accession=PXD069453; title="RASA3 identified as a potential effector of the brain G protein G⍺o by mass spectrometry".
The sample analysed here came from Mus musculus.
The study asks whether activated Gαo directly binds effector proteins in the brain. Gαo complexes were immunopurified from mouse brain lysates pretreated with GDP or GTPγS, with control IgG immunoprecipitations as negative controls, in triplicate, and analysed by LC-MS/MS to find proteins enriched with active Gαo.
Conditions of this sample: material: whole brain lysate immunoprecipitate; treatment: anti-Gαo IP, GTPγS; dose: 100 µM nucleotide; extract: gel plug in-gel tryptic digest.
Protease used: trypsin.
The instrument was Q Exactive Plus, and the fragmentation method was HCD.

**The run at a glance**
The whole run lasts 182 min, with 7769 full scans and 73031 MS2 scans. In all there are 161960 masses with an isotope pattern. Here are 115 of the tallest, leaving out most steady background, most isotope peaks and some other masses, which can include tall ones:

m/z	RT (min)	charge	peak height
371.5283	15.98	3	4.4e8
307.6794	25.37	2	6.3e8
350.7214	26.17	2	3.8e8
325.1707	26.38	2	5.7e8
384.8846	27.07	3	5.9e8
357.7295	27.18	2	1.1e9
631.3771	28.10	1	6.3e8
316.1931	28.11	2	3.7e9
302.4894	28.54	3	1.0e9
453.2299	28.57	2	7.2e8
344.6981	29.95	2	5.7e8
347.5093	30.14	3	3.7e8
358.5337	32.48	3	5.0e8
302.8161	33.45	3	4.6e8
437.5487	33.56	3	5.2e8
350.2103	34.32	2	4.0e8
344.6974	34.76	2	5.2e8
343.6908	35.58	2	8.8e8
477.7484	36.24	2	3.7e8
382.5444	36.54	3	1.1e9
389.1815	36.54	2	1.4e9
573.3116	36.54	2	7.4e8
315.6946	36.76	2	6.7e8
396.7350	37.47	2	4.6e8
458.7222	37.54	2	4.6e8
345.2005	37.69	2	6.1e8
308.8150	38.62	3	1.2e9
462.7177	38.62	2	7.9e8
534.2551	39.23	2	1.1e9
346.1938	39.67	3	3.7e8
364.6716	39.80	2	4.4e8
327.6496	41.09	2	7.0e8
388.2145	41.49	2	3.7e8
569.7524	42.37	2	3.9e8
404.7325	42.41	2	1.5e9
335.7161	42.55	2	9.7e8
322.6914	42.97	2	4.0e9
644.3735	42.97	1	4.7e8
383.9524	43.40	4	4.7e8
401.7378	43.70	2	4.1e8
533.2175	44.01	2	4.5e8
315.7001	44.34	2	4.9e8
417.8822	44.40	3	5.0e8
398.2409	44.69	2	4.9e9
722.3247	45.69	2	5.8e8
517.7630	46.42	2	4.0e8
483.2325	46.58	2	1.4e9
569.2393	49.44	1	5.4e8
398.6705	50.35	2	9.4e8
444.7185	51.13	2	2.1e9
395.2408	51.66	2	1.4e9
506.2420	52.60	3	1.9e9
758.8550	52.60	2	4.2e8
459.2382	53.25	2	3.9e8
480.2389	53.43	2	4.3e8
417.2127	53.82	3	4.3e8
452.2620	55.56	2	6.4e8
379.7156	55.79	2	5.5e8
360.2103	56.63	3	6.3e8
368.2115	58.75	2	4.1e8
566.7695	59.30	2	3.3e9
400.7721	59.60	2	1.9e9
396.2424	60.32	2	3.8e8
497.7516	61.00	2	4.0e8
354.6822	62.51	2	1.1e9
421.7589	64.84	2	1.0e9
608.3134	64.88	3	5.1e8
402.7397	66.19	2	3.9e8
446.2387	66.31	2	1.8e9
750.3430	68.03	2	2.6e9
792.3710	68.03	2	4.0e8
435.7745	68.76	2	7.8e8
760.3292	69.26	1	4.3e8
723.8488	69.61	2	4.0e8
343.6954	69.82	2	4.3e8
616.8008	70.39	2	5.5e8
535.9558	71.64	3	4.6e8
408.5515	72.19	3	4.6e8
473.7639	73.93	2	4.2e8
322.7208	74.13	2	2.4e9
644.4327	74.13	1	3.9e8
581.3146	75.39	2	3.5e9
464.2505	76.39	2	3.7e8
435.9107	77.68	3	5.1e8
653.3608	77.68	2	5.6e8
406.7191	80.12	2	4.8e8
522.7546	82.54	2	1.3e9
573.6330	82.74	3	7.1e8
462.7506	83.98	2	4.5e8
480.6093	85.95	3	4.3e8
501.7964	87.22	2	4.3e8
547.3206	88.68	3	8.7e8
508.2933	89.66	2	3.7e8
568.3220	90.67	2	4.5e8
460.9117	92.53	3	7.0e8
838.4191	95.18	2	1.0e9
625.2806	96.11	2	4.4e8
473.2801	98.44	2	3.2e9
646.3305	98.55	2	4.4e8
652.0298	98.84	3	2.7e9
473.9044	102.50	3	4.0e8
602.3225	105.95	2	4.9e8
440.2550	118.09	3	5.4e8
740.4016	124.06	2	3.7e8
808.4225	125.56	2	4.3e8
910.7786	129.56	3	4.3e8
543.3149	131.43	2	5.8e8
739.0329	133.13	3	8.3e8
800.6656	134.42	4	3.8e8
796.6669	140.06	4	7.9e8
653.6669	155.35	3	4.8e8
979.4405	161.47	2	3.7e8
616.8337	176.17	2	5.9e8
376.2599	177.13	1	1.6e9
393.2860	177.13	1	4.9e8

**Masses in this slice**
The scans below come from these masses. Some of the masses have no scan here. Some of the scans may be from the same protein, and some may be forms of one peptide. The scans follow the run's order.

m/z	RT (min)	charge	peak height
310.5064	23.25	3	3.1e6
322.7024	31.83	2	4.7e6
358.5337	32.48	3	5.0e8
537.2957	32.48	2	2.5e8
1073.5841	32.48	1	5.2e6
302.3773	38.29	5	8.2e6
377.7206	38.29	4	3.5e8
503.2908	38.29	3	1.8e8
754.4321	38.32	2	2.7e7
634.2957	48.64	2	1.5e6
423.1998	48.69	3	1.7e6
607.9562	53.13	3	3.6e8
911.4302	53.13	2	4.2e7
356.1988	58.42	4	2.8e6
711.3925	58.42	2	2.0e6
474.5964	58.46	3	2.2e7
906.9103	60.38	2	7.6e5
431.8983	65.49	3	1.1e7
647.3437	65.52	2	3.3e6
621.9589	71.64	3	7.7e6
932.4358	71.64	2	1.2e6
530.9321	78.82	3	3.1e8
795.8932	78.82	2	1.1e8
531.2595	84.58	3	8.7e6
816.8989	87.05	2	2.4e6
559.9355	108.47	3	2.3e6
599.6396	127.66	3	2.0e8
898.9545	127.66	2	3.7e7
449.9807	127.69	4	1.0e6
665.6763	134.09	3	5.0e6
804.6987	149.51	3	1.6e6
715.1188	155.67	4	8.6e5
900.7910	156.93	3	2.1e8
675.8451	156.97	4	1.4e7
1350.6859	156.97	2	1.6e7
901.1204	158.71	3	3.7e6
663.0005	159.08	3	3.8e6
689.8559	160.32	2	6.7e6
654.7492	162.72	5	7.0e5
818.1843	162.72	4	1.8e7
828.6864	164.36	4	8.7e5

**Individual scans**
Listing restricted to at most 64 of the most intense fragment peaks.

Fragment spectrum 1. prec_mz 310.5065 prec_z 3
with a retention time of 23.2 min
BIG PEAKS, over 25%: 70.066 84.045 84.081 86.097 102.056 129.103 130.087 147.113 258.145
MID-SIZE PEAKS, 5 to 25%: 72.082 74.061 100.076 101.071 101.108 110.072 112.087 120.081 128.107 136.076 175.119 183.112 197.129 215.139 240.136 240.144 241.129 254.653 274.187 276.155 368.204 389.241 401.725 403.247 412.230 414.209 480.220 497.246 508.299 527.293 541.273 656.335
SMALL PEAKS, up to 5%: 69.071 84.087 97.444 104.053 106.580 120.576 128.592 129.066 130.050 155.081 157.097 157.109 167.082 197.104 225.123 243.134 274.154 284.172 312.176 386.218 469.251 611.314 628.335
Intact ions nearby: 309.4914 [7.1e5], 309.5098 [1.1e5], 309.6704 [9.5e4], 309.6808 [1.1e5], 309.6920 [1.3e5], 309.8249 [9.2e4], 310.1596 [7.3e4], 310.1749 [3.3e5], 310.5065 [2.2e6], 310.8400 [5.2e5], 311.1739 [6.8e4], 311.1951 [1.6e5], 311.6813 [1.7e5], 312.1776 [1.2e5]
ID: (+26)-TRQELEK
Conf.: fair, 80%
Peak labels: y1 = 147.113 | y1(2+) = 74.061 | y2 = 276.155 | y3 = 389.241 | y6(2+) = 401.725 | b2 = 284.172 | b3 = 412.230 | b4 = 541.273 | y1-H2O = 129.103 | y1-NH3 = 130.087 | y2-H2O = 258.145 | y5-H2O = 628.335 | a1 = 100.076 | int(RQE) = 414.209 | int(RQEL) = 527.293 | imm(E-H2O) = 84.045 | imm(K-NH3) = 84.081 | imm(L/I) = 86.097 | imm(Q) = 101.071 | imm(K) = 101.108 | imm(E) = 102.056 | imm(R-NH3) = 112.087

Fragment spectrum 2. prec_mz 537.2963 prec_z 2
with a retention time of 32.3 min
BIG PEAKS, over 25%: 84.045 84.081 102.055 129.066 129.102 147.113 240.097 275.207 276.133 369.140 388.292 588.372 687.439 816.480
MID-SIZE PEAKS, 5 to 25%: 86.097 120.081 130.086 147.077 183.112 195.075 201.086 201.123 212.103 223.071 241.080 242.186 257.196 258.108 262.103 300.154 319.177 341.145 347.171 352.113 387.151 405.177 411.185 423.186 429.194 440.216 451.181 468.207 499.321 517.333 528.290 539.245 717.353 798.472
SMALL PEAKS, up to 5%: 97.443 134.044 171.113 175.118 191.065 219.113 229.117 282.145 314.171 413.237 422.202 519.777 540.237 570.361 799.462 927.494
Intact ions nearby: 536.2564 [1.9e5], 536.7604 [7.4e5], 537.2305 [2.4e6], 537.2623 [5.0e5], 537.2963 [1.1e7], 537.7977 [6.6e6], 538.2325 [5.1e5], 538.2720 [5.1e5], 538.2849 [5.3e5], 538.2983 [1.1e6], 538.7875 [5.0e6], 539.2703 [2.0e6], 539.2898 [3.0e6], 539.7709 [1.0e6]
ID: EQEVAELKK
Conf.: firm, 99%
Peak labels: y1 = 147.113 | y2 = 275.207 | y3 = 388.292 | y4 = 517.333 | y5 = 588.372 | y6 = 687.439 | y7 = 816.480 | b2 = 258.108 | b3 = 387.151 | y1-H2O = 129.102 | y1-NH3 = 130.086 | y2-H2O = 257.196 | y4-H2O = 499.321 | y5-H2O = 570.361 | y7-H2O = 798.472 | y7-NH3 = 799.462 | b2-H2O = 240.097 | b2-NH3 = 241.080 | b3-H2O = 369.140 | b4-H2O = 468.207 | b5-H2O = 539.245 | a1 = 102.055 | precursor-H2O(2+) = 528.290 | int(VA) = 171.113 | int(AE) = 201.086 | int(EV-CO) = 201.123 | int(EV) = 229.117 | int(LK) = 242.186 | int(EVA-H2O) = 282.145 | int(EVA) = 300.154 | int(AEL) = 314.171 | int(VAEL) = 413.237 | int(EVAE) = 429.194 | imm(E-H2O) = 84.045 | imm(K-NH3) = 84.081 | imm(L/I) = 86.097

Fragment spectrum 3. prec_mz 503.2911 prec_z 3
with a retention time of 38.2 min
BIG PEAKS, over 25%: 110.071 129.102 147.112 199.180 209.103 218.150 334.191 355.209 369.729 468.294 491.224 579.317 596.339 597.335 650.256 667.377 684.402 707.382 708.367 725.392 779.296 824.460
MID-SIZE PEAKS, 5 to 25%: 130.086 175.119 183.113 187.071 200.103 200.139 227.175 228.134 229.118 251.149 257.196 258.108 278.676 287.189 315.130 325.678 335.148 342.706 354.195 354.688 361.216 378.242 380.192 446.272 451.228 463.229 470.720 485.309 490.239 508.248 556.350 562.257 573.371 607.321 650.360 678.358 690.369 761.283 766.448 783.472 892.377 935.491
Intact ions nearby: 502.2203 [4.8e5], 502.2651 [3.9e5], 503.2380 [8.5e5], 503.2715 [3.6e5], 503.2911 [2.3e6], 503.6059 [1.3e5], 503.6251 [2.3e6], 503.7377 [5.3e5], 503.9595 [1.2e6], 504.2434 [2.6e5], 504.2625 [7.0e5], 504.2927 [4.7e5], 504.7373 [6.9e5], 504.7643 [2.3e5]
ID: KKLDAQVQELHAK
Conf.: firm, 99%
Peak labels: y1 = 147.112 | y2 = 218.150 | y3 = 355.209 | y4 = 468.294 | y5 = 597.335 | y6 = 725.392 | y7 = 824.460 | b2 = 257.196 | b2(2+) = 129.102 | b4 = 485.309 | b5 = 556.350 | b5(2+) = 278.676 | b6 = 684.402 | b6(2+) = 342.706 | b7 = 783.472 | y1-NH3 = 130.086 | y2-H2O = 200.139 | y6-H2O = 707.382 | y6-NH3 = 708.367 | y6-H2O(2+) = 354.195 | y6-NH3(2+) = 354.688 | y8-NH3 = 935.491 | b6-NH3 = 667.377 | b6-NH3(2+) = 334.191 | b7-NH3 = 766.448 | int(DA) = 187.071 | int(AQ) = 200.103 | int(HA) = 209.103 | int(QV) = 228.134 | int(LD) = 229.118 | int(LH) = 251.149 | int(QE) = 258.108 | int(DAQ) = 315.130 | int(ELH) = 380.192 | int(ELHA) = 451.228 | int(QELH) = 508.248 | imm(H) = 110.071

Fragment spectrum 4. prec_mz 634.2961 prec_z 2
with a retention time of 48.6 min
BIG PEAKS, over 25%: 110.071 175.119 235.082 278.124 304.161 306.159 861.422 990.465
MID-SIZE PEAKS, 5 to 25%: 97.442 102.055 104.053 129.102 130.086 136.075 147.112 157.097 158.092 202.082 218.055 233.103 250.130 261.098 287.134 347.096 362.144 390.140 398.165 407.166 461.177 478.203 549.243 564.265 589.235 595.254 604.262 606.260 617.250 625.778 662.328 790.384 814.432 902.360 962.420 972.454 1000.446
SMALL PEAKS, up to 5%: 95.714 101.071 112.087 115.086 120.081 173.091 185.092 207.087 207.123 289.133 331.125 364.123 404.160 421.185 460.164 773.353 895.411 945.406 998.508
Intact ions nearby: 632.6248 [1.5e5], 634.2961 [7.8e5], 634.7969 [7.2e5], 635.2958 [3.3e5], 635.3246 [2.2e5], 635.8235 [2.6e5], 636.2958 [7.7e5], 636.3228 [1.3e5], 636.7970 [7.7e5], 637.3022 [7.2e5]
ID: (+26)-NHEAQIQDMR
Conf.: good, 90%
Peak labels: y1 = 175.119 | y2 = 306.159 | y3 = 421.185 | y4 = 549.243 | y5 = 662.328 | y6 = 790.384 | y7 = 861.422 | y8 = 990.465 | y9(2+) = 564.265 | b2 = 278.124 | b3 = 407.166 | b4 = 478.203 | b5 = 606.260 | y1-NH3 = 158.092 | y2-NH3 = 289.133 | y3-NH3 = 404.160 | y6-NH3 = 773.353 | y8-H2O = 972.454 | b2-NH3 = 261.098 | b3-NH3 = 390.140 | b4-NH3 = 461.177 | b5-NH3 = 589.235 | b8-NH3 = 945.406 | a2 = 250.130 | precursor-NH3(2+) = 625.778 | imm(Q) = 101.071 | imm(E) = 102.055 | imm(M) = 104.053 | imm(H) = 110.071 | imm(R-NH3) = 112.087

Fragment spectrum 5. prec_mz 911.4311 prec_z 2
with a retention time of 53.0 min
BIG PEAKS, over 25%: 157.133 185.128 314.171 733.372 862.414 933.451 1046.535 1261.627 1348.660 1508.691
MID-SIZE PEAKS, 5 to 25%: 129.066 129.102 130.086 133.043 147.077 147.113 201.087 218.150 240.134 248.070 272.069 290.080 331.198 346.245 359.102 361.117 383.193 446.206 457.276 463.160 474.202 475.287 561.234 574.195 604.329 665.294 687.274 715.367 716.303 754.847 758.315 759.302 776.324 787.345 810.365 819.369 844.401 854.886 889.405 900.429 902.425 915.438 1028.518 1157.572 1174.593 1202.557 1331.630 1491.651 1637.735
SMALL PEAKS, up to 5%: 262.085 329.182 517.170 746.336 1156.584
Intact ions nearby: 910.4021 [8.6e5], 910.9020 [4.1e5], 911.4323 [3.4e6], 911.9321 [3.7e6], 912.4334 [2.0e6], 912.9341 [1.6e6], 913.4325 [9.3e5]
ID: IAEC(cam)SSQLAEEEEKAK
Conf.: firm, 99%
Peak labels: y1 = 147.113 | y2 = 218.150 | y3 = 346.245 | y4 = 475.287 | y5 = 604.329 | y6 = 733.372 | y7 = 862.414 | y8 = 933.451 | y9 = 1046.535 | y10 = 1174.593 | y11 = 1261.627 | y12 = 1348.660 | y13 = 1508.691 | y13(2+) = 754.847 | y14 = 1637.735 | y14(2+) = 819.369 | y15(2+) = 854.886 | b2 = 185.128 | b3 = 314.171 | b4 = 474.202 | b5 = 561.234 | b7 = 776.324 | b8 = 889.405 | y1-H2O = 129.102 | y1-NH3 = 130.086 | y4-H2O = 457.276 | y6-H2O = 715.367 | y7-H2O = 844.401 | y8-H2O = 915.438 | y9-H2O = 1028.518 | y10-H2O = 1156.584 | y10-NH3 = 1157.572 | y12-NH3 = 1331.630 | y13-NH3 = 1491.651 | y13-NH3(2+) = 746.336 | y14-H2O(2+) = 810.365 | b7-H2O = 758.315 | b7-NH3 = 759.302 | a2 = 157.133 | a4 = 446.206 | precursor-H2O(2+) = 902.425 | int(AE) = 201.087 | int(C(cam)S) = 248.070 | int(EC(cam)-CO) = 262.085 | int(EC(cam)-H2O) = 272.069 | int(EC(cam)) = 290.080 | int(SQL) = 329.182 | int(AEC(cam)) = 361.117 | int(C(cam)SSQ) = 463.160 | imm(C(cam)) = 133.043

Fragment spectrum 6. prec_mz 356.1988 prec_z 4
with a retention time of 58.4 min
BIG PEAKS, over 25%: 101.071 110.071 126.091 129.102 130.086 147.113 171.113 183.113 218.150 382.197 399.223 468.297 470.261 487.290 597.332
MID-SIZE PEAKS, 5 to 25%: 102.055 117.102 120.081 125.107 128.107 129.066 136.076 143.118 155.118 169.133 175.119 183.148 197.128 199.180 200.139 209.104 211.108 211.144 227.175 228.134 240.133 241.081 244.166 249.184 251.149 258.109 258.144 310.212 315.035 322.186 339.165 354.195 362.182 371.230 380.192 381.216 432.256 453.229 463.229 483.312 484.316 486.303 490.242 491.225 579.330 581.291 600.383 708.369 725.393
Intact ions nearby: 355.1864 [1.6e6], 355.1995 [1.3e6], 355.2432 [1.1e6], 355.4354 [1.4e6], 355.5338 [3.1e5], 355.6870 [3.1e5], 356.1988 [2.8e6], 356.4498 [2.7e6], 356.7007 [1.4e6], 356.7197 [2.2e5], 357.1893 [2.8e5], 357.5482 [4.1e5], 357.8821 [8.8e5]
Compared with scan 3, the neutral mass is about 86.09 Da lighter. Recurring here: scan 3's y1, y2, y4, y5 and y6. Shifted by that mass: that scan's b2 to 171.113 (b1 here), b4 to 399.223 (b3 here), b5 to 470.261 (b4 here).
ID: (ac)-KLDAQVQELHAK
Conf.: good, 90%
Peak labels: y1 = 147.113 | y2 = 218.150 | y4 = 468.297 | y5 = 597.332 | y6 = 725.393 | b1 = 171.113 | b3 = 399.223 | b4 = 470.261 | y1-H2O = 129.102 | y1-NH3 = 130.086 | y2-H2O = 200.139 | y5-H2O = 579.330 | y6-NH3 = 708.369 | y6-H2O(2+) = 354.195 | b3-H2O = 381.216 | b3-NH3 = 382.197 | b4-NH3 = 453.229 | b5-NH3 = 581.291 | a1 = 143.118 | a3 = 371.230 | int(LHA) = 322.186 | int(ELH-H2O) = 362.182 | int(ELH) = 380.192 | imm(Q) = 101.071 | imm(E) = 102.055 | imm(H) = 110.071

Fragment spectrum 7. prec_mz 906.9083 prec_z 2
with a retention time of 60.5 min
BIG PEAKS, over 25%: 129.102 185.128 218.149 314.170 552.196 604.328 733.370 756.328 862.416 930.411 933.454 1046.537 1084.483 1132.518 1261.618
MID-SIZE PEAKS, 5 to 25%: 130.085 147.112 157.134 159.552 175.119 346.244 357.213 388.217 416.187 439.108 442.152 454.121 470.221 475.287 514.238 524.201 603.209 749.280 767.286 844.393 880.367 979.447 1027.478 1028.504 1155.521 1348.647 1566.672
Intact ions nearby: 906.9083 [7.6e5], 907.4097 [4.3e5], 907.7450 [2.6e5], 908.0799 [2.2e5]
Relative to scan 5, the neutral mass is about 9.05 Da lighter. The peaks in common include scan 5's y4, y5, y6, y7, y8, y9, y11 and y12. Shifted by that mass: scan 5's b5 to 552.196, b7 to 767.286, b8 to 880.367.
ID: IAEC(triox)SSQLAEEEEKAK
Conf.: good, 90%
Peak labels: y1 = 147.112 | y2 = 218.149 | y3 = 346.244 | y4 = 475.287 | y5 = 604.328 | y6 = 733.370 | y7 = 862.416 | y8 = 933.454 | y9 = 1046.537 | y11 = 1261.618 | y12 = 1348.647 | b2 = 185.128 | b3 = 314.170 | b5 = 552.196 | b7 = 767.286 | b8 = 880.367 | y1-H2O = 129.102 | y1-NH3 = 130.085 | b7-H2O = 749.280 | a2 = 157.134 | a5 = 524.201 | int(C(triox)SSQ) = 454.121

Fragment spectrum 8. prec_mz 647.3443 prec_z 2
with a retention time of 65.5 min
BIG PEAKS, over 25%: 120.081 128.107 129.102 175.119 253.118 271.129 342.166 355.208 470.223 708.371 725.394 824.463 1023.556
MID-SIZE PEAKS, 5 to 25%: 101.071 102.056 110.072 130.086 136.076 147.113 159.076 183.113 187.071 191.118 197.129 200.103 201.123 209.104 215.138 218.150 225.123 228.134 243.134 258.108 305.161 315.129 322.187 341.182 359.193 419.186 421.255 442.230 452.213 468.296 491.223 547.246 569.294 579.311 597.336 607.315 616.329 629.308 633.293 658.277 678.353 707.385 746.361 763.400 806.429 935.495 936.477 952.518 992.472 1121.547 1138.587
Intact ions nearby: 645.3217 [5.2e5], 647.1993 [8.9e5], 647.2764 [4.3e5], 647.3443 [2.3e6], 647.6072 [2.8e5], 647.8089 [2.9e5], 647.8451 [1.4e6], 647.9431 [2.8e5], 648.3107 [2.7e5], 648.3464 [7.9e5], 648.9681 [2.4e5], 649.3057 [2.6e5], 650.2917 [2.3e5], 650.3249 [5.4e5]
Compared with scan 6, the neutral mass is about 128.09 Da lighter. The peaks in common include that scan's y1, y2, y4, y5 and y6. Shifted by that mass: that scan's b3 to 271.129 (b2 here), b4 to 342.166 (b3 here).
ID: (ac)-LDAQVQELHAK
Conf.: good, 90%
Peak labels: y1 = 147.113 | y2 = 218.150 | y3 = 355.208 | y4 = 468.296 | y5 = 597.336 | y6 = 725.394 | y7 = 824.463 | y8 = 952.518 | y9 = 1023.556 | y10 = 1138.587 | b2 = 271.129 | b3 = 342.166 | b4 = 470.223 | b5 = 569.294 | y1-H2O = 129.102 | y1-NH3 = 130.086 | y2-NH3 = 201.123 | y6-H2O = 707.385 | y6-NH3 = 708.371 | y8-NH3 = 935.495 | b2-H2O = 253.118 | b4-H2O = 452.213 | a1 = 128.107 | a2 = 243.134 | a4 = 442.230 | int(DA-CO) = 159.076 | int(DA) = 187.071 | int(AQ) = 200.103 | int(HA) = 209.104 | int(QV) = 228.134 | int(QE) = 258.108 | int(DAQ) = 315.129 | int(LHA) = 322.187 | imm(Q) = 101.071 | imm(E) = 102.056 | imm(H) = 110.072

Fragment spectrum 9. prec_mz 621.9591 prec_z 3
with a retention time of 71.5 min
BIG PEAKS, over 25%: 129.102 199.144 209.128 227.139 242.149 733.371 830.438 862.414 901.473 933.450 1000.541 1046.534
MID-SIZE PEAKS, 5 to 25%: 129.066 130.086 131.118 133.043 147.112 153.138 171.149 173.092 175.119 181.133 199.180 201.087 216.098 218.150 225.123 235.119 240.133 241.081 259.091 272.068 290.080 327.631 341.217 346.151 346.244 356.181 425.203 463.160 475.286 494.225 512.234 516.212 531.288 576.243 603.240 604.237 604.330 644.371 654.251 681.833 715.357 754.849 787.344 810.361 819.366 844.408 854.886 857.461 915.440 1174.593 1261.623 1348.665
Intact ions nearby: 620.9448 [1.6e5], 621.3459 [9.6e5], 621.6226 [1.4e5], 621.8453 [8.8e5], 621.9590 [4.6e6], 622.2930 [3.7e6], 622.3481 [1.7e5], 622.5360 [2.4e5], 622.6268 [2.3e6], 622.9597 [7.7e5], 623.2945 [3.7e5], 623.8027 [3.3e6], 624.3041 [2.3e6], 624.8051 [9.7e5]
Compared with scan 5, the neutral mass is about 42.01 Da heavier. Shared peaks include scan 5's y8, y9, y10, y11, y12, y13(2+), y14(2+) and y15(2+). Moved by the same mass: that scan's b2 to 227.139, b3 to 356.181, b4 to 516.212, b5 to 603.240.
ID: (ac)-IAEC(cam)SSQLAEEEEKAK
Conf.: good, 85%
Peak labels: y1 = 147.112 | y2 = 218.150 | y3 = 346.244 | y4 = 475.286 | y5 = 604.330 | y6 = 733.371 | y7 = 862.414 | y8 = 933.450 | y9 = 1046.534 | y10 = 1174.593 | y11 = 1261.623 | y12 = 1348.665 | y13(2+) = 754.849 | y14(2+) = 819.366 | y15(2+) = 854.886 | b2 = 227.139 | b3 = 356.181 | b4 = 516.212 | b5 = 603.240 | y1-H2O = 129.102 | y1-NH3 = 130.086 | y6-H2O = 715.357 | y7-H2O = 844.408 | y8-H2O = 915.440 | y14-H2O(2+) = 810.361 | b2-H2O = 209.128 | a2 = 199.144 | int(AE-CO) = 173.092 | int(AE) = 201.087 | int(SQ) = 216.098 | int(EE-H2O) = 241.081 | int(QL) = 242.149 | int(EE) = 259.091 | int(EC(cam)-H2O) = 272.068 | int(EC(cam)) = 290.080 | int(C(cam)SSQ) = 463.160 | imm(C(cam)) = 133.043

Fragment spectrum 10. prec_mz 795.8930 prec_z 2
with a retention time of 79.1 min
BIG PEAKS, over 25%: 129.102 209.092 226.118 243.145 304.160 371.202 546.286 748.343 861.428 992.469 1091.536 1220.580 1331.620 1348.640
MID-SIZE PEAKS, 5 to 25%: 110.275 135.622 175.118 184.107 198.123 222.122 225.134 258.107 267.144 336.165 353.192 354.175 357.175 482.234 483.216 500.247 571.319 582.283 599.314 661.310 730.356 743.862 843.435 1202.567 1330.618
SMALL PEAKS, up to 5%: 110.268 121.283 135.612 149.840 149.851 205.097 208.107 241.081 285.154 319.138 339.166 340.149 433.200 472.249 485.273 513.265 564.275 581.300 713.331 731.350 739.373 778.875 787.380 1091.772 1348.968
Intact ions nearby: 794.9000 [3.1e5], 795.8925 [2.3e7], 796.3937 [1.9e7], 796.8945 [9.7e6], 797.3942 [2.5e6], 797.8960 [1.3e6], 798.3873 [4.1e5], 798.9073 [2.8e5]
ID: NKQEVMISDLEER
Conf.: firm, 99%
Peak labels: y1 = 175.118 | y2 = 304.160 | y3 = 433.200 | y4 = 546.286 | y5 = 661.310 | y6 = 748.343 | y7 = 861.428 | y8 = 992.469 | y9 = 1091.536 | y10 = 1220.580 | y11 = 1348.640 | b2 = 243.145 | b3 = 371.202 | b4 = 500.247 | b5 = 599.314 | b6 = 730.356 | b7 = 843.435 | y10-H2O = 1202.567 | y11-H2O = 1330.618 | y11-NH3 = 1331.620 | b2-H2O = 225.134 | b2-NH3 = 226.118 | b3-H2O = 353.192 | b3-NH3 = 354.175 | b4-H2O = 482.234 | b4-NH3 = 483.216 | b5-H2O = 581.300 | b5-NH3 = 582.283 | b6-NH3 = 713.331 | a4 = 472.249 | a5 = 571.319 | precursor-NH3(2+) = 787.380 | int(QE) = 258.107 | int(QEV-H2O) = 339.166 | int(QEV) = 357.175 | int(KQEV) = 485.273

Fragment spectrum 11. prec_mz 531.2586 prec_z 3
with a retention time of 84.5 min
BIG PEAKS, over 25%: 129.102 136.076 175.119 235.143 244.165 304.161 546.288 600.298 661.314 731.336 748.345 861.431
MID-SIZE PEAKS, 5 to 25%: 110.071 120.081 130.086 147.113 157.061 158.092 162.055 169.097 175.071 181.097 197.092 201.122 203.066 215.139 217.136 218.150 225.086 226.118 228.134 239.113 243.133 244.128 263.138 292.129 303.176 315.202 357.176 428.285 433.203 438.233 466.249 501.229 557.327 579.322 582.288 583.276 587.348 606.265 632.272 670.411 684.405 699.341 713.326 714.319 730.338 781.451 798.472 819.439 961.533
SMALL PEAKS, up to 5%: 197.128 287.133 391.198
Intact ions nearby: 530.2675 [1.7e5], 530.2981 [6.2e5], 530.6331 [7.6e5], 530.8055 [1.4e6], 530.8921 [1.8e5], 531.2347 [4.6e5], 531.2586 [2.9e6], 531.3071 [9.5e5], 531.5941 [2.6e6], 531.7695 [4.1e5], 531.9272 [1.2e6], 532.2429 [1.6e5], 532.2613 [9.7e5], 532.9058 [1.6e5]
Compared with scan 10, this peptide measures about 0.98 Da heavier. The peaks in common include that scan's y1, y2, y3, y4, y5, y6 and y7. Moved by the same mass: that scan's b2 to 244.128, b4 to 501.229, b5 to 600.298, b6 to 731.336.
ID: N(deam)KQEVMISDLEER
Conf.: fair, 75%
Alternatives: NKQ(deam)EVMISDLEER - speculative, 20%
The doubt is over which residue is modified.
Peak labels, taking the likeliest candidate: y1 = 175.119 | y2 = 304.161 | y3 = 433.203 | y4 = 546.288 | y5 = 661.314 | y6 = 748.345 | y7 = 861.431 | b2 = 244.128 | b4 = 501.229 | b5 = 600.298 | b6 = 731.336 | y1-NH3 = 158.092 | y2-NH3 = 287.133 | y6-H2O = 730.338 | b2-H2O = 226.118 | b5-H2O = 582.288 | b5-NH3 = 583.276 | b6-H2O = 713.326 | int(SD-CO) = 175.071 | int(IS) = 201.122 | int(SD) = 203.066 | int(LE-CO) = 215.139 | int(LE) = 243.133 | int(QEV) = 357.176

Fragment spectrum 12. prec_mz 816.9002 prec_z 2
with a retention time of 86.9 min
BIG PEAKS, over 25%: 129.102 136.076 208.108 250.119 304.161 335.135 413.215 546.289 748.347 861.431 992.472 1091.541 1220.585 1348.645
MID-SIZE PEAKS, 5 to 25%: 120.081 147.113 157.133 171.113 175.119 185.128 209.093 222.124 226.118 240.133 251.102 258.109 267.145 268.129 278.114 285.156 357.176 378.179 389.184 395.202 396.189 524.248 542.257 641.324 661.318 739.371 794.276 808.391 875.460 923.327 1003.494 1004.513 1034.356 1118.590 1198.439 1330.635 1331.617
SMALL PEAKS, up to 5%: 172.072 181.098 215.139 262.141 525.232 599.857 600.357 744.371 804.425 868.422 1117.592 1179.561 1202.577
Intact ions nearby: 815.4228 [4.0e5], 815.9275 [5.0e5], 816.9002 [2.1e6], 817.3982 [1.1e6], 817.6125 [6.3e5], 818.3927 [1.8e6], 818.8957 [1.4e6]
Compared with scan 10, the neutral mass is about 42.01 Da heavier. The peaks in common include scan 10's y4, y5, y6, y7, y8, y9, y10 and y11. Shifted by that mass: that scan's b2 to 285.156, b3 to 413.215, b4 to 542.257, b5 to 641.324.
ID: (ac)-NKQEVMISDLEER
Conf.: fair, 80%
Alternatives: NK(ac)QEVMISDLEER - speculative, 5%
The doubt is over which residue is modified.
Peak labels, taking the likeliest candidate: y1 = 175.119 | y2 = 304.161 | y4 = 546.289 | y5 = 661.318 | y6 = 748.347 | y7 = 861.431 | y8 = 992.472 | y9 = 1091.541 | y10 = 1220.585 | y11 = 1348.645 | b2 = 285.156 | b3 = 413.215 | b4 = 542.257 | b5 = 641.324 | y10-H2O = 1202.577 | y11-H2O = 1330.635 | y11-NH3 = 1331.617 | b2-H2O = 267.145 | b2-NH3 = 268.129 | b3-H2O = 395.202 | b3-NH3 = 396.189 | b4-H2O = 524.248 | b4-NH3 = 525.232 | b7-NH3 = 868.422 | precursor-NH3(2+) = 808.391 | int(QE) = 258.109 | int(QEV) = 357.176

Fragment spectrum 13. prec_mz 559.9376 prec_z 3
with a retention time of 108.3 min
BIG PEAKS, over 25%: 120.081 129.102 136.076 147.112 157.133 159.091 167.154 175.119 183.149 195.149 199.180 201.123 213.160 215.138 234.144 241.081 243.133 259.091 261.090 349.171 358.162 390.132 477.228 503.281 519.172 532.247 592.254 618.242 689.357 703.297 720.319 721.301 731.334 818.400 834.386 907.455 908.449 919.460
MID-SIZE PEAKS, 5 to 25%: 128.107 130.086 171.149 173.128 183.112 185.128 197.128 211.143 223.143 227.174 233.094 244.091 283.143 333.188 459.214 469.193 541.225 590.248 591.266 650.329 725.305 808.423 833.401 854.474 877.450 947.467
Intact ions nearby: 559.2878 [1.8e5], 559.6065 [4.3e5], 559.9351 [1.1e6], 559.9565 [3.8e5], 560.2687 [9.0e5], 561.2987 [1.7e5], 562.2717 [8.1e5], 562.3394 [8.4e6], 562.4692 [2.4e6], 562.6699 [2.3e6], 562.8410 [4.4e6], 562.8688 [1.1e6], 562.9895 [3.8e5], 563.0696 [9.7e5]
ID: MEEEVLLLEDQN(deam)SK
Conf.: good, 95%
Peak labels: y1 = 147.112 | y2 = 234.144 | y3 = 349.171 | y4 = 477.228 | y5 = 592.254 | y6 = 721.301 | y7 = 834.386 | y8 = 947.467 | b2 = 261.090 | b3 = 390.132 | b4 = 519.172 | b5 = 618.242 | b6 = 731.334 | y1-H2O = 129.102 | y1-NH3 = 130.086 | y4-H2O = 459.214 | a2 = 233.094 | a5 = 590.248 | int(EEV) = 358.162

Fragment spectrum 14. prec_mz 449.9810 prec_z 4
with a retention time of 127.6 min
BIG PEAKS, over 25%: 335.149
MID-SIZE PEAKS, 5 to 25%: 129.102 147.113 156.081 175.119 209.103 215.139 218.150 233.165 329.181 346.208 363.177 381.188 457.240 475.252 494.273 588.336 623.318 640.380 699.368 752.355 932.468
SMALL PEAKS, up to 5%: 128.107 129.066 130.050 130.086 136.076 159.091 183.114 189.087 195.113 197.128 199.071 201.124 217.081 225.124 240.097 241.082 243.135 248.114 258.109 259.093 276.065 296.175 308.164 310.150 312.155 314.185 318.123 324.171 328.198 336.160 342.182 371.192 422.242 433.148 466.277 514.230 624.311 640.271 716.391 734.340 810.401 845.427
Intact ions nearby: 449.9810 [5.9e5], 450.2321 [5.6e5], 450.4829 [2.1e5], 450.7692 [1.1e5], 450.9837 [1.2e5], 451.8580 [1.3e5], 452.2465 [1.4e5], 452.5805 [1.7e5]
ID: HATALEELSEQLEQAK
Conf.: firm, 99%
Peak labels: y1 = 147.113 | y2 = 218.150 | y3 = 346.208 | y4 = 475.252 | y5 = 588.336 | y6 = 716.391 | y7 = 845.427 | y8 = 932.468 | b2 = 209.103 | b3 = 310.150 | b4 = 381.188 | b5 = 494.273 | b6 = 623.318 | b7 = 752.355 | y1-H2O = 129.102 | y1-NH3 = 130.086 | y2-NH3 = 201.124 | y3-H2O = 328.198 | y3-NH3 = 329.181 | y4-H2O = 457.240 | y6-NH3 = 699.368 | b4-H2O = 363.177 | b7-H2O = 734.340 | a5 = 466.277 | int(EQL) = 371.192

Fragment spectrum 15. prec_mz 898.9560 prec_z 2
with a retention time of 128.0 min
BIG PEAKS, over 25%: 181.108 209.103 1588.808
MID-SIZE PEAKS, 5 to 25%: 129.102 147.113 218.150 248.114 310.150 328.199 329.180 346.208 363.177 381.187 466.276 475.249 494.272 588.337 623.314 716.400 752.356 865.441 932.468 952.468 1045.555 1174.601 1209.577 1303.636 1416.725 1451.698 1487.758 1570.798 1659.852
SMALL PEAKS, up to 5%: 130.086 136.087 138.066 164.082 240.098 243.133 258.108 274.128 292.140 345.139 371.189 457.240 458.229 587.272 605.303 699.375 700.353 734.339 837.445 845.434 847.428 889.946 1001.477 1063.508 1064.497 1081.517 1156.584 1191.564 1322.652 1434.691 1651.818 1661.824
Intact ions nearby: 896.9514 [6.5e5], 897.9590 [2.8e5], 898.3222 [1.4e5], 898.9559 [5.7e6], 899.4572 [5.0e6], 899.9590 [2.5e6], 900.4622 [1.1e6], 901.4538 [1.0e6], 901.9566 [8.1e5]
Same neutral mass as scan 14, in a different charge state and at about the same time. Shared peaks include that scan's y1, y2, y3, y4, y5, y6, y7 and y8.
ID: HATALEELSEQLEQAK
Conf.: firm, 99%
Peak labels: y1 = 147.113 | y2 = 218.150 | y3 = 346.208 | y4 = 475.249 | y5 = 588.337 | y6 = 716.400 | y7 = 845.434 | y8 = 932.468 | y9 = 1045.555 | y10 = 1174.601 | y11 = 1303.636 | y12 = 1416.725 | y13 = 1487.758 | y14 = 1588.808 | y15 = 1659.852 | b2 = 209.103 | b3 = 310.150 | b4 = 381.187 | b5 = 494.272 | b6 = 623.314 | b7 = 752.356 | b8 = 865.441 | b9 = 952.468 | b10 = 1081.517 | b11 = 1209.577 | b12 = 1322.652 | b13 = 1451.698 | y1-H2O = 129.102 | y1-NH3 = 130.086 | y3-H2O = 328.199 | y3-NH3 = 329.180 | y4-H2O = 457.240 | y4-NH3 = 458.229 | y6-NH3 = 699.375 | y10-H2O = 1156.584 | y12-NH3(2+) = 700.353 | y14-H2O = 1570.798 | b3-H2O = 292.140 | b4-H2O = 363.177 | b7-H2O = 734.339 | b8-H2O = 847.428 | b10-H2O = 1063.508 | b11-H2O = 1191.564 | b13-NH3 = 1434.691 | a2 = 181.108 | a5 = 466.276 | a8 = 837.445 | precursor-H2O(2+) = 889.946 | int(EQ-H2O) = 240.098 | int(LE) = 243.133 | int(EQ) = 258.108 | int(SEQ) = 345.139

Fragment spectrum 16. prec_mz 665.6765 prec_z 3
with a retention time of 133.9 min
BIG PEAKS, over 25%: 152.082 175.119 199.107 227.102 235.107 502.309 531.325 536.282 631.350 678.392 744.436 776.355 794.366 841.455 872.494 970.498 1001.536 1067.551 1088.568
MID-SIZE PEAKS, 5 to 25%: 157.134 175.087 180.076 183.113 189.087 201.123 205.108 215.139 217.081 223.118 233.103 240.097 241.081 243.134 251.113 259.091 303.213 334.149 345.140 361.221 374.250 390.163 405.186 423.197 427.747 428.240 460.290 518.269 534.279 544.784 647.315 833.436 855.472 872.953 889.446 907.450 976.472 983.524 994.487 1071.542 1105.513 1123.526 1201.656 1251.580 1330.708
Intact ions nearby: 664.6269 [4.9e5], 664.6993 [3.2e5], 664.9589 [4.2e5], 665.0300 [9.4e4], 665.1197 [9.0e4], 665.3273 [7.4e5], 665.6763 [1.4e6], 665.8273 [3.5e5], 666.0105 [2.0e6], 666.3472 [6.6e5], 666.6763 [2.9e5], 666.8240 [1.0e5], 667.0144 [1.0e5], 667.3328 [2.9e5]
ID: (ac)-HATALEELSEQLEQAKR
Conf.: fair, 80%
Peak labels: y1 = 175.119 | y2 = 303.213 | y3 = 374.250 | y4 = 502.309 | y5 = 631.350 | y6 = 744.436 | y7 = 872.494 | y8 = 1001.536 | y9 = 1088.568 | y9(2+) = 544.784 | y10 = 1201.656 | y15(2+) = 872.953 | b1 = 180.076 | b2 = 251.113 | b4 = 423.197 | b5 = 536.282 | b7 = 794.366 | b8 = 907.450 | b9 = 994.487 | b10 = 1123.526 | b11 = 1251.580 | y7-NH3 = 855.472 | y7-H2O(2+) = 427.747 | y7-NH3(2+) = 428.240 | y8-H2O = 983.524 | y9-NH3 = 1071.542 | b2-H2O = 233.103 | b3-H2O = 334.149 | b4-H2O = 405.186 | b5-H2O = 518.269 | b6-H2O = 647.315 | b7-H2O = 776.355 | b8-H2O = 889.446 | b9-H2O = 976.472 | b10-H2O = 1105.513 | a1 = 152.082 | a2 = 223.118 | int(LS-H2O) = 183.113 | int(SE-CO) = 189.087 | int(LS) = 201.123 | int(LE-CO) = 215.139 | int(SE) = 217.081 | int(EE-H2O) = 241.081 | int(LE) = 243.134 | int(EE) = 259.091 | int(SEQ) = 345.140

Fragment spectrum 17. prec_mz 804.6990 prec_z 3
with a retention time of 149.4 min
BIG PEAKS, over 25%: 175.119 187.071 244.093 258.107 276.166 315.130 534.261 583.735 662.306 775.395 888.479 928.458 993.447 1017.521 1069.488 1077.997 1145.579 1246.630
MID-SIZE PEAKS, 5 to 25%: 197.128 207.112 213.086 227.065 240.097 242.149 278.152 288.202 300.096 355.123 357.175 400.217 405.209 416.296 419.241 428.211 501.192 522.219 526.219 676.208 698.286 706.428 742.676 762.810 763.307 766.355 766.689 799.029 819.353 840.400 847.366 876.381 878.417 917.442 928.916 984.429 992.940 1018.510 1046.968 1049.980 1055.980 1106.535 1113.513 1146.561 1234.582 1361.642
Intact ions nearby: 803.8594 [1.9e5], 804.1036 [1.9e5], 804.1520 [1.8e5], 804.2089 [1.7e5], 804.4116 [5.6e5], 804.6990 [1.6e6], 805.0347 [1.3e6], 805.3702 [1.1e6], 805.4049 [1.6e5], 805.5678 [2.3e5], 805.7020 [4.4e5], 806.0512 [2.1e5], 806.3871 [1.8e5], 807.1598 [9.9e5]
ID: DAAGLESQLQDTQELLQEETR + a calcium ion in place of two protons (+37.947 Da) (site open)
Conf.: good, 90%
Peak labels: y1 = 175.119 | y2 = 276.166 | y3 = 405.209 | y5 = 662.306 | y6 = 775.395 | y7 = 888.479 | y8 = 1017.521 | y9 = 1145.579 | y10 = 1246.630 | y11 = 1361.642 | y16(2+) = 992.940 | y18(2+) = 1077.997 | y19(2+) = 1113.513 | y19(3+) = 742.676 | y20(3+) = 766.355 | b2 = 187.071 | b3 = 258.107 | b4 = 315.130 | b5 = 428.211 | y16-NH3(2+) = 984.429 | y18-NH3(2+) = 1069.488 | b3-H2O = 240.097 | a5 = 400.217 | precursor-NH3(3+) = 799.029 | int(QL) = 242.149 | int(QD) = 244.093 | int(LQD) = 357.175

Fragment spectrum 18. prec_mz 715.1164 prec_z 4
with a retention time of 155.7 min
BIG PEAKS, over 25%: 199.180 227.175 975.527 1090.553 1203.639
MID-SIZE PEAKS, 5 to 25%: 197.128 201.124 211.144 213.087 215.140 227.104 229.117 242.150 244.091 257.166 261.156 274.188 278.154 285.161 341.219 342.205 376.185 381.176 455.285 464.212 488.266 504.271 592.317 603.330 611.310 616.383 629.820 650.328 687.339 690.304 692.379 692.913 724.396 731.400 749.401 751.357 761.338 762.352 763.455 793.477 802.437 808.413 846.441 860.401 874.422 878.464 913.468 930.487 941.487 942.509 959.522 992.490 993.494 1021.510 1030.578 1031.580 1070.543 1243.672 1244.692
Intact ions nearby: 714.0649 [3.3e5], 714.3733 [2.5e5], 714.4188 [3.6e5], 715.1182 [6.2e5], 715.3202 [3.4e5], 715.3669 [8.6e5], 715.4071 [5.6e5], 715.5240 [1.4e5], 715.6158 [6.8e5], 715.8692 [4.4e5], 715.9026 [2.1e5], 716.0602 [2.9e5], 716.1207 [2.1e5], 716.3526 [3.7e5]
ID: RKLDGETTDLQ(deam)DQIAELQAQVDELK
Conf.: fair, 75%
Peak labels: y4 = 504.271 | y5 = 603.330 | y6 = 731.400 | y7 = 802.437 | y8 = 930.487 | y11 = 1243.672 | b4(2+) = 257.166 | b11(2+) = 629.820 | b12(2+) = 687.339 | b13(2+) = 751.357 | y8-NH3 = 913.468

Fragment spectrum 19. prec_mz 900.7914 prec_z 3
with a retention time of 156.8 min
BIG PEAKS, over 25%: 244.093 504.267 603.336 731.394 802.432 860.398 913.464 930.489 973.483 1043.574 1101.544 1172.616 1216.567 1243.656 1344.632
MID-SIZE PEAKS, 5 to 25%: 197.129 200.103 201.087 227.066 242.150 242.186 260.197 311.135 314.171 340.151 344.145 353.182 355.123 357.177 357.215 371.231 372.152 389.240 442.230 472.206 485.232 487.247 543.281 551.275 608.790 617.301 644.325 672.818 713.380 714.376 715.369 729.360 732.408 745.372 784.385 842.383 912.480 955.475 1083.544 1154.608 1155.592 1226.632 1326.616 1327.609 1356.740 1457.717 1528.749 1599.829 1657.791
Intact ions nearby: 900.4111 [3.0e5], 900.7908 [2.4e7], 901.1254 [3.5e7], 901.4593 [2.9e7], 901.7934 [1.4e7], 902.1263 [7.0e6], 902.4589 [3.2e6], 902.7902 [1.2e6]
ID: KLDGETTDLQDQIAELQAQVDELK
Conf.: firm, 99%
Peak labels: y2 = 260.197 | y3 = 389.240 | y4 = 504.267 | y5 = 603.336 | y6 = 731.394 | y7 = 802.432 | y8 = 930.489 | y9 = 1043.574 | y10 = 1172.616 | y11 = 1243.656 | y12 = 1356.740 | y14 = 1599.829 | b2 = 242.186 | b3 = 357.215 | b5 = 543.281 | b6 = 644.325 | b7 = 745.372 | b8 = 860.398 | b9 = 973.483 | b9(2+) = 487.247 | b10 = 1101.544 | b10(2+) = 551.275 | b11 = 1216.567 | b11(2+) = 608.790 | b12 = 1344.632 | b12(2+) = 672.818 | b13 = 1457.717 | b13(2+) = 729.360 | b14 = 1528.749 | b15 = 1657.791 | y3-H2O = 371.231 | y6-H2O = 713.380 | y8-H2O = 912.480 | y8-NH3 = 913.464 | y10-H2O = 1154.608 | y10-NH3 = 1155.592 | y11-NH3 = 1226.632 | b8-H2O = 842.383 | b9-H2O = 955.475 | b12-H2O = 1326.616 | b12-NH3 = 1327.609 | int(QA) = 200.103 | int(AE) = 201.087 | int(LQ) = 242.150 | int(QD) = 244.093 | int(IAE) = 314.171 | int(VDE) = 344.145 | int(DLQ) = 357.177 | int(QDQ) = 372.152 | int(QIAE) = 442.230 | int(DLQD) = 472.206 | int(LQDQ) = 485.232

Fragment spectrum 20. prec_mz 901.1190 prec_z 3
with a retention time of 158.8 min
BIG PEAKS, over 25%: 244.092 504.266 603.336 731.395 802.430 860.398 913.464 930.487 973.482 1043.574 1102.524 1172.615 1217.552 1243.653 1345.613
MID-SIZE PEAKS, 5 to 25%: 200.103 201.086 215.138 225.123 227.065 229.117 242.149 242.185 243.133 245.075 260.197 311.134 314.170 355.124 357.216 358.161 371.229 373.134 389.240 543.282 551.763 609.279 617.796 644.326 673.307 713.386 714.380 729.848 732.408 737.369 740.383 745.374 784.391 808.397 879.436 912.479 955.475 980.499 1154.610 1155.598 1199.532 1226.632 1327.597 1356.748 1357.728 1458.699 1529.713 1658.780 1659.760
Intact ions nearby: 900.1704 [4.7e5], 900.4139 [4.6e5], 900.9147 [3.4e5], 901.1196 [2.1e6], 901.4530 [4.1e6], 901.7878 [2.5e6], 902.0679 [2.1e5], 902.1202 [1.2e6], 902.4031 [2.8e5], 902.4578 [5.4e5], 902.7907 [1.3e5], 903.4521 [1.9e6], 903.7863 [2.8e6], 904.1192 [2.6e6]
Against scan 19, the neutral mass is about 0.98 Da heavier. Shared peaks include that scan's y5, y6, y7, y8, y9, y10, y11 and y12. Moved by the same mass, divided by the ion's charge: scan 19's b10 to 1102.524, b10(2+) to 551.763, b11 to 1217.552, b11(2+) to 609.279, b12 to 1345.613.
ID: KLDGETTDLQ(deam)DQIAELQAQVDELK
Conf.: firm, 99%
Peak labels: y2 = 260.197 | y3 = 389.240 | y4 = 504.266 | y5 = 603.336 | y6 = 731.395 | y7 = 802.430 | y8 = 930.487 | y9 = 1043.574 | y10 = 1172.615 | y11 = 1243.653 | y12 = 1356.748 | b2 = 242.185 | b3 = 357.216 | b5 = 543.282 | b6 = 644.326 | b7 = 745.374 | b8 = 860.398 | b9 = 973.482 | b10 = 1102.524 | b10(2+) = 551.763 | b11 = 1217.552 | b11(2+) = 609.279 | b12 = 1345.613 | b12(2+) = 673.307 | b13 = 1458.699 | b13(2+) = 729.848 | b15 = 1658.780 | y3-H2O = 371.229 | y6-H2O = 713.386 | y8-H2O = 912.479 | y8-NH3 = 913.464 | y10-H2O = 1154.610 | y10-NH3 = 1155.598 | y11-NH3 = 1226.632 | b9-H2O = 955.475 | b11-H2O = 1199.532 | b12-H2O = 1327.597 | int(QA) = 200.103 | int(AE) = 201.086 | int(LQ(deam)-CO) = 215.138 | int(LD) = 229.117 | int(QI) = 242.149 | int(LQ(deam)) = 243.133 | int(DQ) = 244.092 | int(Q(deam)D) = 245.075 | int(IAE) = 314.170 | int(DLQ(deam)) = 358.161 | int(Q(deam)DQ) = 373.134

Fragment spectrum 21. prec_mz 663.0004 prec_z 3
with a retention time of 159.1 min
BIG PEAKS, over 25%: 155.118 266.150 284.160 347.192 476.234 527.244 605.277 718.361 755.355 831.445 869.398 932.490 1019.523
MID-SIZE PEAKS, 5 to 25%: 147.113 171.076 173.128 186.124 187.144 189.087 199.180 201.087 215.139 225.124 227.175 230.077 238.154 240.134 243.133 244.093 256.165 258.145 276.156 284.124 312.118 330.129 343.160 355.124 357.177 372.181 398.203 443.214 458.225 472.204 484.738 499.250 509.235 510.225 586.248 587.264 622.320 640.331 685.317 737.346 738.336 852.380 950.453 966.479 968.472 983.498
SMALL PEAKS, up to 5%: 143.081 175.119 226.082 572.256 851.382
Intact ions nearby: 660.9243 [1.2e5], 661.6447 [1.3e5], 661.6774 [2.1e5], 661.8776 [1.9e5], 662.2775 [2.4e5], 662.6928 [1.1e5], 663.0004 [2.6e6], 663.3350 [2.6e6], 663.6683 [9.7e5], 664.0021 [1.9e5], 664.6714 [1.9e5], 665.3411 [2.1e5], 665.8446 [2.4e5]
ID: (ac)-LQNELDNVSTLLEEAEK
Conf.: fair, 80%
Peak labels: y1 = 147.113 | y2 = 276.156 | y3 = 347.192 | y4 = 476.234 | y5 = 605.277 | y6 = 718.361 | y7 = 831.445 | y8 = 932.490 | y9 = 1019.523 | b2 = 284.160 | b3 = 398.203 | b4 = 527.244 | b5 = 640.331 | b6 = 755.355 | b7 = 869.398 | b8 = 968.472 | y2-H2O = 258.145 | y4-H2O = 458.225 | y5-H2O = 587.264 | b2-H2O = 266.150 | b4-H2O = 509.235 | b5-H2O = 622.320 | b6-H2O = 737.346 | b6-NH3 = 738.336 | b7-H2O = 851.382 | b7-NH3 = 852.380 | b8-H2O = 950.453 | a2 = 256.165 | a4 = 499.250 | int(ST-H2O) = 171.076 | int(TL-CO) = 187.144 | int(ST) = 189.087 | int(LL-CO) = 199.180 | int(EA) = 201.087 | int(TL) = 215.139 | int(EL-H2O) = 225.124 | int(NE-H2O) = 226.082 | int(LL) = 227.175 | int(DN) = 230.077 | int(EL) = 243.133 | int(NE) = 244.093 | int(EEA-H2O) = 312.118 | int(EEA) = 330.129 | int(LDN) = 343.160 | int(NEL) = 357.177 | int(LEEA) = 443.214 | int(NELD) = 472.204

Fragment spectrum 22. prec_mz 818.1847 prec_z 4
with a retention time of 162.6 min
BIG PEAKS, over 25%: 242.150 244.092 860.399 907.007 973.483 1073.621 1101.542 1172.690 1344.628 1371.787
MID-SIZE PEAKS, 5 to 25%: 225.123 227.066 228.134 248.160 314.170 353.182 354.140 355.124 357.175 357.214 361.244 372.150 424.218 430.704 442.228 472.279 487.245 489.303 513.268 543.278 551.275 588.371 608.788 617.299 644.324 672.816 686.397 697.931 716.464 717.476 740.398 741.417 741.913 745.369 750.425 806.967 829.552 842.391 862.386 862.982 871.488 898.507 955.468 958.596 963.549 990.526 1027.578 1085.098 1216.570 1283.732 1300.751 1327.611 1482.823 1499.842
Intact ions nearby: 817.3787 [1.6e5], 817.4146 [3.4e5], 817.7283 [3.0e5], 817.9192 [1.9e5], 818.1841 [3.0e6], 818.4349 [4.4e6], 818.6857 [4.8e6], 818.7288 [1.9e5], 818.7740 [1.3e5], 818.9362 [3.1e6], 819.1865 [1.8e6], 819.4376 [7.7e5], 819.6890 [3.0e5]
Compared with scan 19, this peptide measures about 569.36 Da heavier. Recurring here: scan 19's b9, b9(2+), b10, b10(2+), b11, b11(2+), b12 and b12(2+). Shifted by that mass: scan 19's y2 to 829.552 (y7 here), y3 to 958.596 (y8 here), y4 to 1073.621 (y9 here), y5 to 1172.690 (y10 here), y6 to 1300.751 (y11 here).
ID: KLDGETTDLQDQIAELQAQVDELKVQLTK
Conf.: firm, 99%
Peak labels: y2 = 248.160 | y3 = 361.244 | y4 = 489.303 | y5 = 588.371 | y6 = 716.464 | y7 = 829.552 | y8 = 958.596 | y9 = 1073.621 | y10 = 1172.690 | y11 = 1300.751 | y12 = 1371.787 | y12(2+) = 686.397 | y13 = 1499.842 | y13(2+) = 750.425 | y14(2+) = 806.967 | y15(2+) = 871.488 | y16(2+) = 907.007 | y17(2+) = 963.549 | y18(2+) = 1027.578 | y19(2+) = 1085.098 | b3 = 357.214 | b5 = 543.278 | b6 = 644.324 | b7 = 745.369 | b8 = 860.399 | b8(2+) = 430.704 | b9 = 973.483 | b9(2+) = 487.245 | b10 = 1101.542 | b10(2+) = 551.275 | b11 = 1216.570 | b11(2+) = 608.788 | b12 = 1344.628 | b12(2+) = 672.816 | y4-NH3 = 472.279 | y11-NH3 = 1283.732 | y13-NH3 = 1482.823 | y13-H2O(2+) = 741.417 | y13-NH3(2+) = 741.913 | y15-NH3(2+) = 862.982 | b8-H2O = 842.391 | b9-H2O = 955.468 | b12-NH3 = 1327.611 | int(QV) = 228.134 | int(LQ) = 242.150 | int(QD) = 244.092 | int(IAE) = 314.170 | int(DLQ) = 357.175 | int(QDQ) = 372.150 | int(QIAE) = 442.228

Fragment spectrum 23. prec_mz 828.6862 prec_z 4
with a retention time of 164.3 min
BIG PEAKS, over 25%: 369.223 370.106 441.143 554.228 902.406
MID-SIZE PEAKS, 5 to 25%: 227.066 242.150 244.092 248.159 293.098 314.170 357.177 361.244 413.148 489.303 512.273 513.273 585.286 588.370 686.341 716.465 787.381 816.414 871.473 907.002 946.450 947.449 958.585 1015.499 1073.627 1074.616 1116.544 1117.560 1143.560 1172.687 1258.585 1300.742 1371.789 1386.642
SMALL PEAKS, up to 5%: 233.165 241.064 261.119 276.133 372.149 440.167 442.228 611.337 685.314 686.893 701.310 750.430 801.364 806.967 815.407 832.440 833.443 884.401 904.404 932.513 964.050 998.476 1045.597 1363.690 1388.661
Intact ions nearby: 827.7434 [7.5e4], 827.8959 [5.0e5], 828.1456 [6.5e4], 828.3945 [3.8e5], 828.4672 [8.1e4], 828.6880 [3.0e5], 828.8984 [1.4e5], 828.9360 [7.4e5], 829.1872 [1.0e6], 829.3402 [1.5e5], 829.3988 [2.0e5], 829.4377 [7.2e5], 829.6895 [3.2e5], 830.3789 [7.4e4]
Against scan 22, the neutral mass is about 42.01 Da heavier. Recurring here: scan 22's y9, y10, y11, y12, y13(2+), y14(2+), y15(2+) and y16(2+). Shifted by that mass: scan 22's b5 to 585.286, b6 to 686.341, b7 to 787.381, b8 to 902.406, b9 to 1015.499.
ID: (ac)-KLDGETTDLQDQIAELQAQVDELKVQLTK
Conf.: fair, 80%
Peak labels: y2 = 248.159 | y3 = 361.244 | y4 = 489.303 | y5 = 588.370 | y6 = 716.465 | y8 = 958.585 | y9 = 1073.627 | y10 = 1172.687 | y11 = 1300.742 | y12 = 1371.789 | y13(2+) = 750.430 | y14(2+) = 806.967 | y15(2+) = 871.473 | y16(2+) = 907.002 | b5 = 585.286 | b6 = 686.341 | b7 = 787.381 | b8 = 902.406 | b9 = 1015.499 | b10 = 1143.560 | b11 = 1258.585 | b12 = 1386.642 | b8-H2O = 884.401 | b9-NH3 = 998.476 | b12-NH3(2+) = 685.314 | int(IAE) = 314.170 | int(DLQ) = 357.177 | int(QDQ) = 372.149 | int(QIAE) = 442.228

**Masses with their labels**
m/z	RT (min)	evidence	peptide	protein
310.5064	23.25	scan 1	(+26)-TRQELEK (uncertain)	Myh10, if the peptide is right
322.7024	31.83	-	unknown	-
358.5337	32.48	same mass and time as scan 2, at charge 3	EQEVAELKK	Myh10
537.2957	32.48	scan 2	EQEVAELKK	Myh10
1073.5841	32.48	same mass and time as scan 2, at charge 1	EQEVAELKK	Myh10
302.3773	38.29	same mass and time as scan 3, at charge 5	KKLDAQVQELHAK	Myh10
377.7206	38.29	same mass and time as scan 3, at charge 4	KKLDAQVQELHAK	Myh10
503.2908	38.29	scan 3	KKLDAQVQELHAK	Myh10
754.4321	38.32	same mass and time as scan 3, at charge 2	KKLDAQVQELHAK	Myh10
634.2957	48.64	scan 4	(+26)-NHEAQIQDMR	Myh10
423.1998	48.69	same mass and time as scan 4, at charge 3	(+26)-NHEAQIQDMR	Myh10
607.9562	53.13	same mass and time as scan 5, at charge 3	IAEC(cam)SSQLAEEEEKAK	Myh10
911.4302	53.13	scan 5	IAEC(cam)SSQLAEEEEKAK	Myh10
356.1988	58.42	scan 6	(ac)-KLDAQVQELHAK	Myh10
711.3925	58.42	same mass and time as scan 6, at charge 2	(ac)-KLDAQVQELHAK	Myh10
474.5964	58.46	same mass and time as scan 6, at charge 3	(ac)-KLDAQVQELHAK	Myh10
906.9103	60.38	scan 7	IAEC(triox)SSQLAEEEEKAK	Myh10
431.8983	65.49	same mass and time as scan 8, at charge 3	(ac)-LDAQVQELHAK	Myh10
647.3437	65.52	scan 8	(ac)-LDAQVQELHAK	Myh10
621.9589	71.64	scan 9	(ac)-IAEC(cam)SSQLAEEEEKAK	Myh10
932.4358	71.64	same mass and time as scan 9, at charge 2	(ac)-IAEC(cam)SSQLAEEEEKAK	Myh10
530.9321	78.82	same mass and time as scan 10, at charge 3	NKQEVMISDLEER	Myh10
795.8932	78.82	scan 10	NKQEVMISDLEER	Myh10
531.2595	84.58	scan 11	N(deam)KQEVMISDLEER (site uncertain)	Myh10
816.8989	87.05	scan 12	(ac)-NKQEVMISDLEER (site uncertain)	Myh10
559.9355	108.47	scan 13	MEEEVLLLEDQN(deam)SK	Myh10
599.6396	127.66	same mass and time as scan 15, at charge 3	HATALEELSEQLEQAK	Myh10
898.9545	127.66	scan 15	HATALEELSEQLEQAK	Myh10
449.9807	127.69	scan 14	HATALEELSEQLEQAK	Myh10
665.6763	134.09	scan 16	(ac)-HATALEELSEQLEQAKR (uncertain)	Myh10, if the peptide is right
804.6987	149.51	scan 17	DAAGLESQLQDTQELLQEETR and a calcium ion in place of two protons (+37.947 Da), position not fixed by the fragments	Myh10
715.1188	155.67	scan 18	RKLDGETTDLQ(deam)DQIAELQAQVDELK (uncertain)	Myh10, if the peptide is right
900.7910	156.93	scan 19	KLDGETTDLQDQIAELQAQVDELK	Myh10
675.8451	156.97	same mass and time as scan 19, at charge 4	KLDGETTDLQDQIAELQAQVDELK	Myh10
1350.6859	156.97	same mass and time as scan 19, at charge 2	KLDGETTDLQDQIAELQAQVDELK	Myh10
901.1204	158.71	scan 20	KLDGETTDLQ(deam)DQIAELQAQVDELK	Myh10
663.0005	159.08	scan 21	(ac)-LQNELDNVSTLLEEAEK (uncertain)	Myh10, if the peptide is right
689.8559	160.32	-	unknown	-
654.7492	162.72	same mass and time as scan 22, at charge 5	KLDGETTDLQDQIAELQAQVDELKVQLTK	Myh10
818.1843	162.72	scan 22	KLDGETTDLQDQIAELQAQVDELKVQLTK	Myh10
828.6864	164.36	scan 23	(ac)-KLDGETTDLQDQIAELQAQVDELKVQLTK (uncertain)	Myh10, if the peptide is right

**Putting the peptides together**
- Scans 2, 3, 4, 5, 6, 7, 8, 9, 10, 11, 12, 13, 14, 15, 17, 19, 20 and 22: 12 peptides of Myosin-10 (Myh10, Q61879). These scans cover residues 983-996, 1008-1023, 1030-1042, 1059-1087, 1173-1181, 1189-1198, 1201-1216, 1255-1267 and 1309-1329 of its 1976 residues. Scans 1, 16, 18, 21 and 23 may belong here too.